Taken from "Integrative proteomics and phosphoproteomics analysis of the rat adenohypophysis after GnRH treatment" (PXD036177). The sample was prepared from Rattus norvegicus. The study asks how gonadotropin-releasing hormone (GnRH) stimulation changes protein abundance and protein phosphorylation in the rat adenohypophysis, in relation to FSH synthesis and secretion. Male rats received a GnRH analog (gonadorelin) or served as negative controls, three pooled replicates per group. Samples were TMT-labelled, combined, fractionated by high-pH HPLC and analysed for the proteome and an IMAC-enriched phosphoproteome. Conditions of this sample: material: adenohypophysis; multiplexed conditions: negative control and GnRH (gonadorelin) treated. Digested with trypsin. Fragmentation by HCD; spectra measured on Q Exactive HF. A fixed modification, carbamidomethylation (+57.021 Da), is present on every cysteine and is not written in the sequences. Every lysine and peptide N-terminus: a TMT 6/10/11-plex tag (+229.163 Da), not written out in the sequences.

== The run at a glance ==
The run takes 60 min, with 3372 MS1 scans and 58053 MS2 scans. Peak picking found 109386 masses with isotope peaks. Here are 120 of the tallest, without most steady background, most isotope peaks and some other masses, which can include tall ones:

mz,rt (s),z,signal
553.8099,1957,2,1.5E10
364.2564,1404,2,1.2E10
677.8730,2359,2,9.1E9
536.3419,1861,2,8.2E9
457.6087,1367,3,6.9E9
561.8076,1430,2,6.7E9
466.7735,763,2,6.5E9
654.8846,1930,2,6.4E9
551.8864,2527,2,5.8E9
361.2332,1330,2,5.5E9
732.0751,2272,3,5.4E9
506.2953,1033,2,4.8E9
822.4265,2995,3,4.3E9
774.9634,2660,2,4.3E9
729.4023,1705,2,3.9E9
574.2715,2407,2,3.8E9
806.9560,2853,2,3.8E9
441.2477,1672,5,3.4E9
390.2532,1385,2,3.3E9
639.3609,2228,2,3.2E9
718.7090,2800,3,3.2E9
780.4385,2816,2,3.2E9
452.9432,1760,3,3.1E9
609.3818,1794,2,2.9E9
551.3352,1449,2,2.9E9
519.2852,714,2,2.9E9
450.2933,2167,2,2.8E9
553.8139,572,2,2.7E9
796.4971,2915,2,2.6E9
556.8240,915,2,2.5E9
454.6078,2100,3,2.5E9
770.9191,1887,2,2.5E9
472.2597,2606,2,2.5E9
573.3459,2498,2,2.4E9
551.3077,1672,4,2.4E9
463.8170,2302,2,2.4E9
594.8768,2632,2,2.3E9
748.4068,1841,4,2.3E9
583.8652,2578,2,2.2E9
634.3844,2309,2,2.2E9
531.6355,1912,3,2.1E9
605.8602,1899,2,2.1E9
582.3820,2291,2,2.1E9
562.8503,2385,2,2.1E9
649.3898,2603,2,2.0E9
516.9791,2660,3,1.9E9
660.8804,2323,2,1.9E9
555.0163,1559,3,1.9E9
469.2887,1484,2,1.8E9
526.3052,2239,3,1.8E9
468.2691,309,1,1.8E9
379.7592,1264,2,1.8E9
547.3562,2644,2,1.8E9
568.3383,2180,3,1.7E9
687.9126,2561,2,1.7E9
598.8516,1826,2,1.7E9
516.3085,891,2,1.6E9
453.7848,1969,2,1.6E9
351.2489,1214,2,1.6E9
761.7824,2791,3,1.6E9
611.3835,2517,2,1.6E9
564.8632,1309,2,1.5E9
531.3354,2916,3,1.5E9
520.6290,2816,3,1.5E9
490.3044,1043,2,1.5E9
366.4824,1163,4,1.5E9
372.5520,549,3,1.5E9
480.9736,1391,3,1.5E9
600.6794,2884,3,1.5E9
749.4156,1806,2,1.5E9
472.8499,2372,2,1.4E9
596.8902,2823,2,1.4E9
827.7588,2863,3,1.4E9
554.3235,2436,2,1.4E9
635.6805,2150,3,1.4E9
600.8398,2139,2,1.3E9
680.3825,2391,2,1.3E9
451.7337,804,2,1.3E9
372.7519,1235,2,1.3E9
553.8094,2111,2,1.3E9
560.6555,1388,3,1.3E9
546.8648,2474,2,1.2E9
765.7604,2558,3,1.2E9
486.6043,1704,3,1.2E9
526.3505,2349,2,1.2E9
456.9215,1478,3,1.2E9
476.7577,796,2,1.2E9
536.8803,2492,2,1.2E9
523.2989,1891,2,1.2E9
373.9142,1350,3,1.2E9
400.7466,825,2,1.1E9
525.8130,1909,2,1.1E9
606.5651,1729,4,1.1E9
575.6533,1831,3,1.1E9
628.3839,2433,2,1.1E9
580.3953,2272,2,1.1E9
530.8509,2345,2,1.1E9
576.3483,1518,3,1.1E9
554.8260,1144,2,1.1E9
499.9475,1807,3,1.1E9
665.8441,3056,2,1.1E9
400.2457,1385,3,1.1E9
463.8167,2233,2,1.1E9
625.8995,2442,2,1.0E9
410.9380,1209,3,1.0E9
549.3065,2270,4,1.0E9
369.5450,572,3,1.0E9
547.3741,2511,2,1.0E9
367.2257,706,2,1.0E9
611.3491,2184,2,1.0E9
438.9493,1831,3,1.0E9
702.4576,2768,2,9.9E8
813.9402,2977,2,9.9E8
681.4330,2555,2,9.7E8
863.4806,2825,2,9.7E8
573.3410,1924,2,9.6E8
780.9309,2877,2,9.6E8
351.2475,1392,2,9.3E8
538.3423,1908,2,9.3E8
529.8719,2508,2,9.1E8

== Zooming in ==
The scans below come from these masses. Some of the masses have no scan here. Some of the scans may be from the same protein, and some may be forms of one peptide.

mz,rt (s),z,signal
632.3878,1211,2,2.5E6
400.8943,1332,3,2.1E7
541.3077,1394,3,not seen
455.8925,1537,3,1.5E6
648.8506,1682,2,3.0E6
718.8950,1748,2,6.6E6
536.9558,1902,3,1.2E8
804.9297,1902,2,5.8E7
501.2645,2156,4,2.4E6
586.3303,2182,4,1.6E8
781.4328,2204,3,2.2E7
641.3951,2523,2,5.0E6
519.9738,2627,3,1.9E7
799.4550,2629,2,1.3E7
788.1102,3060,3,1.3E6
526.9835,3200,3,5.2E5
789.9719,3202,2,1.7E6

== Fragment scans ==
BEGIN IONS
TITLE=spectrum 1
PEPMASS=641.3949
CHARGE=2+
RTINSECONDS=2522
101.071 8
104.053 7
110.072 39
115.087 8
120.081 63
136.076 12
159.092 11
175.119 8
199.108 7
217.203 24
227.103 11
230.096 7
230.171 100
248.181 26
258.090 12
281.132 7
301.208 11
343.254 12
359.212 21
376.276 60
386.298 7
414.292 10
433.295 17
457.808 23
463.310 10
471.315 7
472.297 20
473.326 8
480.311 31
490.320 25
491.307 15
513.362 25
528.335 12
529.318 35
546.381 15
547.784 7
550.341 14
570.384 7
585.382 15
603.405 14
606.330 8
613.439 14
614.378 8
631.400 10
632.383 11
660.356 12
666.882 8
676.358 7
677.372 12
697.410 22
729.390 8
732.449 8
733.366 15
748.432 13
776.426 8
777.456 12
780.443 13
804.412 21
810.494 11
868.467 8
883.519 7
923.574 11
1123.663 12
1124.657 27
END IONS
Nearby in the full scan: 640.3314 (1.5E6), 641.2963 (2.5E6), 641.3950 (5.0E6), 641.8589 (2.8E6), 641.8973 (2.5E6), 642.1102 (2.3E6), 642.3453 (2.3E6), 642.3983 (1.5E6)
Fragment ions: 376.276: y1 +K; 463.310: y2 +S; 550.341: y3 +S; 697.410: y4 +F; 810.494: y5 +L; 923.574: y6 +L; 359.212: b1 +E; 472.297: b2 +L; 585.382: b3 +L; 732.449: b4 +F; 120.081: immonium F; 230.171: whole tag
Sequences that fit:
* ELLFSSK, probability 0.99
Source protein: Similar to A-kinase anchor protein 11 (Protein kinase A-anchoring protein 11) (PRKA11) (A kinase anchor protein 220 kDa) (AKAP 220) (HAKAP220) (Akap11, A6HTX6)
Probably co-isolated: LGEMWNNTAADDK (3+), giving 529.318: b3; 606.330: y3; 660.356: b4; 677.372: y4

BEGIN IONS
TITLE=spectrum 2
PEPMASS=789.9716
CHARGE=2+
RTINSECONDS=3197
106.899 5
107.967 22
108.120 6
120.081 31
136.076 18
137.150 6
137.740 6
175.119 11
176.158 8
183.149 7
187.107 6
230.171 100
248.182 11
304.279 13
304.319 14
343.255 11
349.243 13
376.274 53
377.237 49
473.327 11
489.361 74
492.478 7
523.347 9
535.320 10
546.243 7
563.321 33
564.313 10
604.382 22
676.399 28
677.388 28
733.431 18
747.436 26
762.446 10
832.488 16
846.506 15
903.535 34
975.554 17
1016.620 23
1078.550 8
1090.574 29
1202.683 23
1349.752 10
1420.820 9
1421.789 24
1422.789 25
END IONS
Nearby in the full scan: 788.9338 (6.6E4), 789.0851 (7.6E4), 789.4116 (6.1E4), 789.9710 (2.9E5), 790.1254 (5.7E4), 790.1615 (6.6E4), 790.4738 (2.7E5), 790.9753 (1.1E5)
Fragment ions: 376.274: y1 +K; 489.361: y2 +L; 604.382: y3 +D; 733.431: y4 +E; 832.488: y5 +V; 903.535: y6 +A; 1016.620: y7 +L; 1202.683: y8 +W; 377.237: b1 +F; 563.321: b2 +W; 676.399: b3 +L; 747.436: b4 +A; 846.506: b5 +V; 975.554: b6 +E; 1090.574: b7 +D; 349.243: a1; 535.320: a2; 120.081: immonium F; 230.171: whole tag
Sequences that fit:
* FWLAVEDLK, probability 0.99
Source protein: Regulator of G-protein signaling 7 (Rgs7, P49803)

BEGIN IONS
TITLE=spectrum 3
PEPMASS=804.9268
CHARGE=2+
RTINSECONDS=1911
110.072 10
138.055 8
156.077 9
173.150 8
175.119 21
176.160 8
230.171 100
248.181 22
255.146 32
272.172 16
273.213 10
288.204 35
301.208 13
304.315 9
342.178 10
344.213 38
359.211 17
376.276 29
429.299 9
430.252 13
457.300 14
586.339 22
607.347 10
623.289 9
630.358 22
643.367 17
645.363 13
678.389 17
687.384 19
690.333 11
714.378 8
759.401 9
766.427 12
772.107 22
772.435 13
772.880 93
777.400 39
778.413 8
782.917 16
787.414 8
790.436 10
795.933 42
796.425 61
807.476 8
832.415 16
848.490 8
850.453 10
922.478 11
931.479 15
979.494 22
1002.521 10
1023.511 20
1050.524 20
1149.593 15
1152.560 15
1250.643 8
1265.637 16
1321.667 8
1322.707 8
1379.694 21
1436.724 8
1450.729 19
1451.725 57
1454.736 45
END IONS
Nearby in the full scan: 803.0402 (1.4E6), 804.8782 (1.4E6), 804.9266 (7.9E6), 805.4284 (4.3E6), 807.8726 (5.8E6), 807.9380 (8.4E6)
Fragment ions: 175.119: y1 +R; 272.172: y2 +P; 630.358: y6; 759.401: y7 +E; 1023.511: y9 +TY; 1152.560: y10 +E; 1265.637: y11 +L; 344.213: b1 +N; 457.300: b2 +L; 586.339: b3 +E; 687.384: b4 +T; 850.453: b5 +Y; 979.494: b6 +E; 1050.524: b7 +A; 1149.593: b8 +V; 1250.643: b9 +T; 255.146: y2-17; 342.178: y3-17; 429.299: a2; 230.171: whole tag
Sequences that fit:
* NLETYEAVTSPR, probability 0.99
Source protein: Protein-glucosylgalactosylhydroxylysine glucosidase (Pgghg, A6HXL9)

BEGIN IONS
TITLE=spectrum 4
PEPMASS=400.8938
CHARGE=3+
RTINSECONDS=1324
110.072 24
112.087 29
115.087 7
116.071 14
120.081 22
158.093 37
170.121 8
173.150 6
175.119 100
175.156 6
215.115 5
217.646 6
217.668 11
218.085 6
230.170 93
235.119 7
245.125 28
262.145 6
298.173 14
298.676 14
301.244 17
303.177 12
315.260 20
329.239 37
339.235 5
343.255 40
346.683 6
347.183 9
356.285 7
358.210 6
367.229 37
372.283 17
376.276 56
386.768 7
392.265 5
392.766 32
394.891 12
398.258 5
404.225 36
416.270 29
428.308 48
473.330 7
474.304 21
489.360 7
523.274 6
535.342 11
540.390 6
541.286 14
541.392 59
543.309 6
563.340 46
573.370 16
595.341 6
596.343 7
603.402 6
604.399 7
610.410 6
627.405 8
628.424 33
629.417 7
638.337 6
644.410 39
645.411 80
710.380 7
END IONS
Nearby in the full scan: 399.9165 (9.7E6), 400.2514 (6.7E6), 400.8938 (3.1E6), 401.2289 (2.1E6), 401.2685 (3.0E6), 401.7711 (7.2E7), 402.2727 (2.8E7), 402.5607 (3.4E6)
Fragment ions: 175.119: y1 +R; 303.177: y3 +AG; 404.225: y4 +T; 541.286: y5 +H; 638.337: y6 +P; 329.239: b1 +V; 416.270: b2 +S; 563.340: b3 +F; 158.093: y1-17; 215.115: y2-17; 523.274: y5-18; 398.258: b2-18; 301.244: a1; 535.342: a3; 394.891: prec-18^3; 110.072: immonium H; 112.087: immonium R-17; 120.081: immonium F; 230.170: whole tag
Sequences that fit:
* VSFPHTAGR, probability 0.99
Source protein: Protein-glucosylgalactosylhydroxylysine glucosidase (Pgghg, A6HXL9)

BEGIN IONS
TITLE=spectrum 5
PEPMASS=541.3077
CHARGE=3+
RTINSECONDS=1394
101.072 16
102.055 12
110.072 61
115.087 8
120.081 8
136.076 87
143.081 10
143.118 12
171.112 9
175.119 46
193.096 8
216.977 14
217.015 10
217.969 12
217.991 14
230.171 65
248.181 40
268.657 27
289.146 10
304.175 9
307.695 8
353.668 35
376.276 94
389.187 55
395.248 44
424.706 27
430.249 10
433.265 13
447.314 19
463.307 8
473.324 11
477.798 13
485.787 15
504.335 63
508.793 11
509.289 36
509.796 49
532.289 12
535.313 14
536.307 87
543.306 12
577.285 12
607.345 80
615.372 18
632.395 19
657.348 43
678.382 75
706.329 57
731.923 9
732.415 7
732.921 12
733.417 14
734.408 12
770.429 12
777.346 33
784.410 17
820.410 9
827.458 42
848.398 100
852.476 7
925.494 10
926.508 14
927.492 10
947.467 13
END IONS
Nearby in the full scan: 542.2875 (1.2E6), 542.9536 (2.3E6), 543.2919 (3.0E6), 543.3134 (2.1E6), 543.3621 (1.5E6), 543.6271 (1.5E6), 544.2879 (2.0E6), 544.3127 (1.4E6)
Fragment ions: 376.276: y1 +K; 447.314: y2 +A; 504.335: y3 +G; 632.395: y4 +Q; 852.476: y6 +GY; 543.306: b3 +NAQ; 657.348: b4 +N; 770.429: b5 +L; 827.458: b6 +G; 615.372: y4-17; 535.313: prec-18^3; 101.072: immonium Q; 136.076: immonium Y; 230.171: whole tag
Sequences that fit:
* NAQNLGYQGAK, probability 0.99
Source protein: Protein-glucosylgalactosylhydroxylysine glucosidase (Pgghg, A6HXL9)
Probably co-isolated: AEM(ox)EAAVAACK (3+), giving 430.249: b2; 536.307: y2; 577.285: b3; 607.345: y3; 678.382: y4; 706.329: b4; 848.398: b6; 947.467: b7

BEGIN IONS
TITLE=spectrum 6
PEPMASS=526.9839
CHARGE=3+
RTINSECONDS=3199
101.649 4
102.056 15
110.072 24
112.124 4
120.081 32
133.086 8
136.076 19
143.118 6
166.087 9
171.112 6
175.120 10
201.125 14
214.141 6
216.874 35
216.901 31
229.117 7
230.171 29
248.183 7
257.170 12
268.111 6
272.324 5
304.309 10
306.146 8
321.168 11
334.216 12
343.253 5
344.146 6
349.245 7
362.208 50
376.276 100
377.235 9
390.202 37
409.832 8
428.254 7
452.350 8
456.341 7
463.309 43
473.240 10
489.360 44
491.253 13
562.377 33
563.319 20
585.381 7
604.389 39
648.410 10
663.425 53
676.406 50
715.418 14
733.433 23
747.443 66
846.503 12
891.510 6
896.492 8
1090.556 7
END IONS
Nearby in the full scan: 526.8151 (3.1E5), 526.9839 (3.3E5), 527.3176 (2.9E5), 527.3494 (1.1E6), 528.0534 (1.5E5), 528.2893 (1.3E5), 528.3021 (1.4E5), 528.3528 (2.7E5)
Same neutral mass as scan 2, in a different charge state and at about the same time. Shared peaks include scan 2's b3, b4, b5, b7, y1, y2, y3 and y4.
Fragment ions: 376.276: y1 +K; 489.360: y2 +L; 604.389: y3 +D; 733.433: y4 +E; 377.235: b1 +F; 563.319: b2 +W; 676.406: b3 +L; 747.443: b4 +A; 846.503: b5 +V; 1090.556: b7 +ED; 715.418: y4-18; 349.245: a1; 648.410: a3; 143.118: internal AV-28; 171.112: internal AV; 201.125: internal VE-28; 229.117: internal VE; 344.146: internal VED; 102.056: immonium E; 120.081: immonium F; 230.171: whole tag
Sequences that fit:
* FWLAVEDLK, probability 0.99
Source protein: Regulator of G-protein signaling 7 (Rgs7, P49803)

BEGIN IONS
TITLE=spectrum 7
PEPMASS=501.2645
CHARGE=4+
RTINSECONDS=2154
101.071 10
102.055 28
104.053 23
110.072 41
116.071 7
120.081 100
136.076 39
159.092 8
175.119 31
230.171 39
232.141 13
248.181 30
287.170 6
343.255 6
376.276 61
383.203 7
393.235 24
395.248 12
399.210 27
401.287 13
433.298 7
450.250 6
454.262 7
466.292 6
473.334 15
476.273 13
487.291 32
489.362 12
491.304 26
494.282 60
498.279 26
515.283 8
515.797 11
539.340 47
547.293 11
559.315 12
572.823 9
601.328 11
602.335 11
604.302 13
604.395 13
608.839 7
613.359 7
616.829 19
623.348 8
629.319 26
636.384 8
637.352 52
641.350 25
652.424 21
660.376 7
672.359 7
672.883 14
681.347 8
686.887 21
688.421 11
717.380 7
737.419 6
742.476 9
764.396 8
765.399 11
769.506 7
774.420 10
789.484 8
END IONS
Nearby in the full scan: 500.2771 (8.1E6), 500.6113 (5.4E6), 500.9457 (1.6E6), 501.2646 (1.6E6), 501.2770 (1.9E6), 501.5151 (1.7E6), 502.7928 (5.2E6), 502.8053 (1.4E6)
Fragment ions: 376.276: y1 +K; 539.340: y2 +Y; 652.424: y3 +I; 789.484: y4 +H; 395.248: y4^2; 559.315: y7^2 +AQE; 616.829: y8^2 +D; 681.347: y9^2 +E; 393.235: b1 +Y; 494.282: b2 +T; 641.350: b3 +F; 515.283: y6-17^2; 476.273: b2-18; 466.292: a2; 613.359: a3; 101.071: immonium Q; 102.055: immonium E; 110.072: immonium H; 120.081: immonium F; 136.076: immonium Y; 230.171: whole tag
Sequences that fit:
* YTFEDAQEHIYK, probability 0.99
Source protein: Regulator of G-protein signaling 7 (Rgs7, P49803) (or a close relative)

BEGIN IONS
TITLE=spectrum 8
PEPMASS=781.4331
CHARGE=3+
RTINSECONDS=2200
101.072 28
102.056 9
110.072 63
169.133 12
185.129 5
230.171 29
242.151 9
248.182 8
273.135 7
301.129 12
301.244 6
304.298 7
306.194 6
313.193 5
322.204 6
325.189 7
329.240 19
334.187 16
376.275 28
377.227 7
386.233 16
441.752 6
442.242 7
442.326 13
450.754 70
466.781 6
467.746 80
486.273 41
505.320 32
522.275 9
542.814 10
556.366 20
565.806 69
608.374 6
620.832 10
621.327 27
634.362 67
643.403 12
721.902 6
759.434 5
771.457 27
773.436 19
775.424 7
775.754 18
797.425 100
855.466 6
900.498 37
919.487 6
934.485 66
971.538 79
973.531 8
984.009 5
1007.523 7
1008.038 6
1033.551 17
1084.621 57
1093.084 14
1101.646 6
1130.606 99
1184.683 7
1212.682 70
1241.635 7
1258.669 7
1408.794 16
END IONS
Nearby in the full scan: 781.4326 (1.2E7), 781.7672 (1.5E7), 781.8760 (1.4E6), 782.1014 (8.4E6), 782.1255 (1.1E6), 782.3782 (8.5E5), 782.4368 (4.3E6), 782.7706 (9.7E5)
Fragment ions: 376.275: y1 +K; 505.320: y2 +E; 634.362: y3 +E; 797.425: y4 +Y; 934.485: y5 +H; 467.746: y5^2; 1033.551: y6 +V; 1130.606: y7 +P; 565.806: y7^2; 1258.669: y8 +Q; 721.902: y10^2 +AL; 1007.523: y15^2; 329.240: b1 +V; 442.326: b2 +L; 556.366: b3 +N; 643.403: b4 +S; 771.457: b5 +Q; 900.498: b6 +E; 971.538: b7 +A; 1084.621: b8 +L; 1212.682: b9 +Q; 1408.794: b11 +PV; 773.436: b12^2 +H; 919.487: b14^2 +YE; 984.009: b15^2 +E; 1241.635: y8-17; 620.832: y8-18^2; 621.327: y8-17^2; 301.244: a1; 1184.683: a9; 775.424: prec-18^3; 775.754: prec-17^3; 185.129: internal AL; 242.151: internal LQ; 273.135: internal HY-28; 301.129: internal HY; 325.189: internal QPV; 334.187: internal PVH; 101.072: immonium Q; 102.056: immonium E; 110.072: immonium H; 230.171: whole tag
Sequences that fit:
* VLNSQEALQPVHYEEK, probability 0.99
Source protein: Amine oxidase [flavin-containing] B (Maob, P19643)

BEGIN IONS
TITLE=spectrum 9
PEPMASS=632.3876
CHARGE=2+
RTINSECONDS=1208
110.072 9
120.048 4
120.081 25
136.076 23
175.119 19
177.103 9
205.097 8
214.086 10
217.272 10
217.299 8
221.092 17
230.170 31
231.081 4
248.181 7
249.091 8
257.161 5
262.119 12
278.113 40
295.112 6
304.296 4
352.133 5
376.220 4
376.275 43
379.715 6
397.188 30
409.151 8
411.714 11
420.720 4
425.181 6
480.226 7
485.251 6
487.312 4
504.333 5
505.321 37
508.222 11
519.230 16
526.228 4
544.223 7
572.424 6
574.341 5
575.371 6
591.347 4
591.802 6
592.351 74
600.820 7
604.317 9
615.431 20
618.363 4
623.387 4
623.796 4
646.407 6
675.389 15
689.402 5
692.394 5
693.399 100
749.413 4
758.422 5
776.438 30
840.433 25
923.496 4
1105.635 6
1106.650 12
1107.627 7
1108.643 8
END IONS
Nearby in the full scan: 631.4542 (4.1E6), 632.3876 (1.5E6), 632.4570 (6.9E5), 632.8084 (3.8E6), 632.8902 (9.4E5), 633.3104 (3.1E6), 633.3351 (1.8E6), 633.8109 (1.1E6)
Fragment ions: 376.275: y1 +K; 504.333: y2 +Q; 575.371: y3 +A; 646.407: y4 +A; 618.363: b4; 689.402: b5 +A; 487.312: y2-17; 623.387: prec-18^2; 230.170: whole tag
Sequences that fit:
* STSIAAQK, probability 0.90
Source protein: Protein-glucosylgalactosylhydroxylysine glucosidase (Pgghg, A6HXL9)

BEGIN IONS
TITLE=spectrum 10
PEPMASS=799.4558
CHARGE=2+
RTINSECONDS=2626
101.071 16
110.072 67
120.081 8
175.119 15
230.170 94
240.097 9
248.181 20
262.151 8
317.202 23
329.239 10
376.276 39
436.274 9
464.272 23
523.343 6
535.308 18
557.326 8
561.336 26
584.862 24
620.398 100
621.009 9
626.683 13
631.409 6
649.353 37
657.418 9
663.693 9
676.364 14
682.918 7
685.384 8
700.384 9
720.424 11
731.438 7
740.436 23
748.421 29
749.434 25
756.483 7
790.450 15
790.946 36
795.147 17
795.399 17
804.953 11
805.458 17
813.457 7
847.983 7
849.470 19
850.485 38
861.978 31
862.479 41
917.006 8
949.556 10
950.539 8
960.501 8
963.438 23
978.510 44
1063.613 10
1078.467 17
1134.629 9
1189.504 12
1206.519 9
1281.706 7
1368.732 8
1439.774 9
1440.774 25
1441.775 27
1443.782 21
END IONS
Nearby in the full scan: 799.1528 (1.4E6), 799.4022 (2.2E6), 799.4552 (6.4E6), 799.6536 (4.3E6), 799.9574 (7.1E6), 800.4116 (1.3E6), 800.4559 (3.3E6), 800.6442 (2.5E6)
Fragment ions: 376.276: y1 +K; 523.343: y2 +F; 620.398: y3 +P; 749.434: y4 +E; 850.485: y5 +T; 949.556: y6 +V; 1063.613: y7 +N; 1134.629: y8 +A; 1281.706: y9 +F; 317.202: b1 +S; 464.272: b2 +F; 535.308: b3 +A; 649.353: b4 +N; 748.421: b5 +V; 849.470: b6 +T; 978.510: b7 +E; 731.438: y4-18; 960.501: b7-18; 436.274: a2; 720.424: a5; 790.450: prec-18^2; 790.946: prec-17^2; 120.081: immonium F; 230.170: whole tag
Sequences that fit:
* SFANVTEPFK, probability 0.99
Source protein: Protein-glucosylgalactosylhydroxylysine glucosidase (Pgghg, A6HXL9)
Probably co-isolated: FSFLSKPVDENHQQDGDDDSLVSR (4+), giving 175.119: y1; 262.151: y2; 561.336: y5; 676.364: y6; 963.438: y9; 1078.467: y10; 1206.519: y11

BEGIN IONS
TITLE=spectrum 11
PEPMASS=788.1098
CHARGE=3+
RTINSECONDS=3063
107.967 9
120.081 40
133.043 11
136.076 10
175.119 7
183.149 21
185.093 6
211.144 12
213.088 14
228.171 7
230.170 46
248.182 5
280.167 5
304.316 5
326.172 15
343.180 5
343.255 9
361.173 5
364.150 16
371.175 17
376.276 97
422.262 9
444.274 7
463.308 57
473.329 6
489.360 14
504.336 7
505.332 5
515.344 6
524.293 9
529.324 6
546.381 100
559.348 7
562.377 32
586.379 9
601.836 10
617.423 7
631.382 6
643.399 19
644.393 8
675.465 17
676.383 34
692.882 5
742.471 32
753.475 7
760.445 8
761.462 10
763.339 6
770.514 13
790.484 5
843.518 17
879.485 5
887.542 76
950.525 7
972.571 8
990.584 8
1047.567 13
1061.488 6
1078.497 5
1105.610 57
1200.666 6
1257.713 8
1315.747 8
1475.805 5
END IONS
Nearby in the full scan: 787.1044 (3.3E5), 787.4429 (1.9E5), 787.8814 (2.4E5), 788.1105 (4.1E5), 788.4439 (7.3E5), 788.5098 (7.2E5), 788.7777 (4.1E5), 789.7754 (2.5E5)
Fragment ions: 376.276: y1 +K; 463.308: y2 +S; 562.377: y3 +V; 675.465: y4 +L; 790.484: y5 +D; 887.542: y6 +P; 444.274: y6^2; 1047.567: y7 +C; 524.293: y7^2; 1257.713: y9 +PL; 343.255: b1 +I; 515.344: b3 +TA; 586.379: b4 +A; 643.399: b5 +G; 742.471: b6 +V; 843.518: b7 +T; 990.584: b8 +F; 1105.610: b9 +D; 1315.747: b11 +PL; 972.571: b8-18; 183.149: internal PL-28; 185.093: internal DP-28; 211.144: internal PL; 213.088: internal DP; 326.172: internal DPL; 364.150: internal TFD; 371.175: internal PLC; 120.081: immonium F; 133.043: immonium C(cam); 230.170: whole tag
Sequences that fit:
* ITAAGVTFDPLCPDLVSK, probability 0.99
Source protein: Protein-glucosylgalactosylhydroxylysine glucosidase (Pgghg, A6HXL9)

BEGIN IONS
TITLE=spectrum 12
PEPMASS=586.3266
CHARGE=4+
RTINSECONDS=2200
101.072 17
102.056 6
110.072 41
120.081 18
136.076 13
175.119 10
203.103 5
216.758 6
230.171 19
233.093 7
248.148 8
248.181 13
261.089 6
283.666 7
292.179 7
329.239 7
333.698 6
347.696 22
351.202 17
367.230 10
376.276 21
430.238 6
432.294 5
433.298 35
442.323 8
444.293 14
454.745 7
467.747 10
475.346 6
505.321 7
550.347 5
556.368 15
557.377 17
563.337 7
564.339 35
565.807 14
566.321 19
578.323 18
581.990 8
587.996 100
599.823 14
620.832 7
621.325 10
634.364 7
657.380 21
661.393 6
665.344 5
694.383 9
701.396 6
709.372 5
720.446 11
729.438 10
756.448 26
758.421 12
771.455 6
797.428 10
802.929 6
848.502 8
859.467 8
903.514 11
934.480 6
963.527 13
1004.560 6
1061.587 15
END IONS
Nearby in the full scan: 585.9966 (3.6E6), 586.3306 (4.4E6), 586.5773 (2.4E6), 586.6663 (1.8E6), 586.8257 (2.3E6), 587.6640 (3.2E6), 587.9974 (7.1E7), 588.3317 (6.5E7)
Same neutral mass as scan 8, in a different charge state and at about the same time. Recurring here: that scan's b5, y1, y2, y3, y4, y5, y5^2 and y7^2.
Fragment ions: 376.276: y1 +K; 505.321: y2 +E; 634.364: y3 +E; 797.428: y4 +Y; 934.480: y5 +H; 467.747: y5^2; 565.807: y7^2 +PV; 329.239: b1 +V; 442.323: b2 +L; 556.368: b3 +N; 771.455: b5 +SQ; 620.832: y8-18^2; 621.325: y8-17^2; 101.072: immonium Q; 102.056: immonium E; 110.072: immonium H; 136.076: immonium Y; 230.171: whole tag
Sequences that fit:
* VLNSQEALQPVHYEEK, probability 0.99
Source protein: Amine oxidase [flavin-containing] B (Maob, P19643)

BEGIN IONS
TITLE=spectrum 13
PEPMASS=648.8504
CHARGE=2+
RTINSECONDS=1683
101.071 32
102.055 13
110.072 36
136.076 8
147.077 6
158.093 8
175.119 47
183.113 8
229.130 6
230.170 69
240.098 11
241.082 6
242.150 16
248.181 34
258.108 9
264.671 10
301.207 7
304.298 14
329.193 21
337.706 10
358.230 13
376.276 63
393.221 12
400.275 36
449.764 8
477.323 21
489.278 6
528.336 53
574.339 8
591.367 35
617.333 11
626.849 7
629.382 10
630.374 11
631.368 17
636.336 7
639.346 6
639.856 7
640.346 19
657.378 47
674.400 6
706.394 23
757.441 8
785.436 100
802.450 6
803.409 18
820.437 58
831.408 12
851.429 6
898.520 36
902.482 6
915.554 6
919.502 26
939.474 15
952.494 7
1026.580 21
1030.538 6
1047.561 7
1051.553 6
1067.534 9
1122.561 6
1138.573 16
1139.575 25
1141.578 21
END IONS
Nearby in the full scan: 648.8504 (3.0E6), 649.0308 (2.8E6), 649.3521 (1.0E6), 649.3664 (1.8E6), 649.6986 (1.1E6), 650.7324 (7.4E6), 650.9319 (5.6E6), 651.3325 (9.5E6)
Fragment ions: 175.119: y1 +R; 939.474: y8; 358.230: b1 +Q; 489.278: b2 +M; 636.336: b3 +F; 851.429: b5 +TN; 952.494: b6 +T; 1051.553: b7 +V; 1122.561: b8 +A; 158.093: y1-17; 229.130: y2-17; 639.856: prec-18^2; 640.346: prec-17^2; 101.071: immonium Q; 230.170: whole tag
Sequences that fit:
* QMFTNTVAR, probability 0.90
Source protein: Similar to A-kinase anchor protein 11 (Protein kinase A-anchoring protein 11) (PRKA11) (A kinase anchor protein 220 kDa) (AKAP 220) (HAKAP220) (Akap11, A6HTX6)
Probably co-isolated: AVQEQLQVNDNTK (3+), giving 376.276: y1; 400.275: b2; 477.323: y2; 528.336: b3; 591.367: y3; 657.378: b4; 706.394: y4; 785.436: b5; 820.437: y5; 898.520: b6; 919.502: y6; 1026.580: b7; 1047.561: y7

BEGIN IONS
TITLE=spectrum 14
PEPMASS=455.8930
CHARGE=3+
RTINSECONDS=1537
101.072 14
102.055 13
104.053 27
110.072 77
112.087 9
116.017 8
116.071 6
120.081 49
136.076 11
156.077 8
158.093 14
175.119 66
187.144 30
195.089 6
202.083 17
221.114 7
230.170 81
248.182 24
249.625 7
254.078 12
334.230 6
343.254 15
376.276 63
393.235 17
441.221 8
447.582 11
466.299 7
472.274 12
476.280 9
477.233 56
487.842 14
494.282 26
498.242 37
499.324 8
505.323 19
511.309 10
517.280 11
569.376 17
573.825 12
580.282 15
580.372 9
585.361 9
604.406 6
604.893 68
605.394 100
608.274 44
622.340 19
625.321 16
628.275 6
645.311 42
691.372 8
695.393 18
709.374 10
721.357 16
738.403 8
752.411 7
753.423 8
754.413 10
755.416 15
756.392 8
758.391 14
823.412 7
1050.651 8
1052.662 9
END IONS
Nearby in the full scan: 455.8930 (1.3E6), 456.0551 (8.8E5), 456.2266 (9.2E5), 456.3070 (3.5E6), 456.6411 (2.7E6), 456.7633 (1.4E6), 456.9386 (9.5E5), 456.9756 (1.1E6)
Fragment ions: 175.119: y1 +R; 441.221: y3 +HE; 221.114: y3^2; 498.242: y4 +G; 249.625: y4^2; 645.311: y5 +F; 758.391: y6 +L; 477.233: b2 +SC; 608.274: b3 +M; 721.357: b4 +L; 158.093: y1-17; 580.282: a3; 102.055: immonium E; 104.053: immonium M; 110.072: immonium H; 112.087: immonium R-17; 120.081: immonium F; 230.170: whole tag
Sequences that fit:
* SCMLFGHER, probability 0.99
Source protein: Similar to A-kinase anchor protein 11 (Protein kinase A-anchoring protein 11) (PRKA11) (A kinase anchor protein 220 kDa) (AKAP 220) (HAKAP220) (Akap11, A6HTX6)

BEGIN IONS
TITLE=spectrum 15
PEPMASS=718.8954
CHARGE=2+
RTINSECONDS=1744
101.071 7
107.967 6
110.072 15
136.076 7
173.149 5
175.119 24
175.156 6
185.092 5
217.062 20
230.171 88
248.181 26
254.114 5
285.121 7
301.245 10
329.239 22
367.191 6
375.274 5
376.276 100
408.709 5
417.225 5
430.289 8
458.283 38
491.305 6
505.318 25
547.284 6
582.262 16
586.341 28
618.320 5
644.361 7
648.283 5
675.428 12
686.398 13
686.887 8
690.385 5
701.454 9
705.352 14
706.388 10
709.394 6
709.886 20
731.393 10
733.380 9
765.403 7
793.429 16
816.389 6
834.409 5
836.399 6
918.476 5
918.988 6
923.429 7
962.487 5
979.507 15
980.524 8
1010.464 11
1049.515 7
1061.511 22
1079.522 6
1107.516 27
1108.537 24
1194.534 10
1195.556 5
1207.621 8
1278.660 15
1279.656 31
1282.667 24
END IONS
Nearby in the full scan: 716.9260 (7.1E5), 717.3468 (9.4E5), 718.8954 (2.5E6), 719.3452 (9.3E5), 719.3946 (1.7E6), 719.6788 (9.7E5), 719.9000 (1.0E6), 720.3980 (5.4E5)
Fragment ions: 376.276: y1 +K; 491.305: y2 +D; 706.388: y4 +SQ; 793.429: y5 +S; 979.507: y6 +W; 329.239: b1 +V; 458.283: b2 +E; 644.361: b3 +W; 731.393: b4 +S; 1061.511: b7 +SQD; 962.487: y6-17; 301.245: a1; 430.289: a2; 709.886: prec-18^2; 101.071: immonium Q; 230.171: whole tag
Sequences that fit:
* VEWSSQDK, probability 0.99
Source protein: Protein-glucosylgalactosylhydroxylysine glucosidase (Pgghg, A6HXL9)

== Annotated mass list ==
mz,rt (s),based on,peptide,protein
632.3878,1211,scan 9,STSIAAQK,Pgghg
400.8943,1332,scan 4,VSFPHTAGR,Pgghg
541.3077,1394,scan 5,NAQNLGYQGAK,Pgghg
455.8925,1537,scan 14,SCMLFGHER,Akap11
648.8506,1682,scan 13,QMFTNTVAR,Akap11
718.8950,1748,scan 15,VEWSSQDK,Pgghg
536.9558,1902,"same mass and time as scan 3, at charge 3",NLETYEAVTSPR,Pgghg
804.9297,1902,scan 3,NLETYEAVTSPR,Pgghg
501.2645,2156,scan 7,YTFEDAQEHIYK,Rgs7 (or a close relative)
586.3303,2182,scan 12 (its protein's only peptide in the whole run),VLNSQEALQPVHYEEK,Maob (rests on one peptide)
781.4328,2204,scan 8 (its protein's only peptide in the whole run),VLNSQEALQPVHYEEK,Maob (rests on one peptide)
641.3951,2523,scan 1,ELLFSSK,Akap11
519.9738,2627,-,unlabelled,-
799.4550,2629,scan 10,SFANVTEPFK,Pgghg
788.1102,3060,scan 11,ITAAGVTFDPLCPDLVSK,Pgghg
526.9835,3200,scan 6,FWLAVEDLK,Rgs7
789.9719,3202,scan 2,FWLAVEDLK,Rgs7

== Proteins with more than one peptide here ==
- Scans 1, 13 and 14: 3 peptides of Similar to A-kinase anchor protein 11 (Protein kinase A-anchoring protein 11) (PRKA11) (A kinase anchor protein 220 kDa) (AKAP 220) (HAKAP220) (Akap11, A6HTX6). These scans cover residues 632-640, 1264-1272 and 1390-1396 of its 1892 residues.
- Scans 2, 6 and 7: 2 peptides of Regulator of G-protein signaling 7 (Rgs7, P49803). These scans cover residues 362-370 and 417-428 of its 477 residues. 1 of the peptides could also come from a close relative.
- Scans 3, 4, 5, 9, 10, 11 and 15: 7 peptides of Protein-glucosylgalactosylhydroxylysine glucosidase (Pgghg, A6HXL9). These scans cover residues 334-344, 410-417, 520-531, 560-569, 603-620, 676-684 and 688-695 of its 697 residues.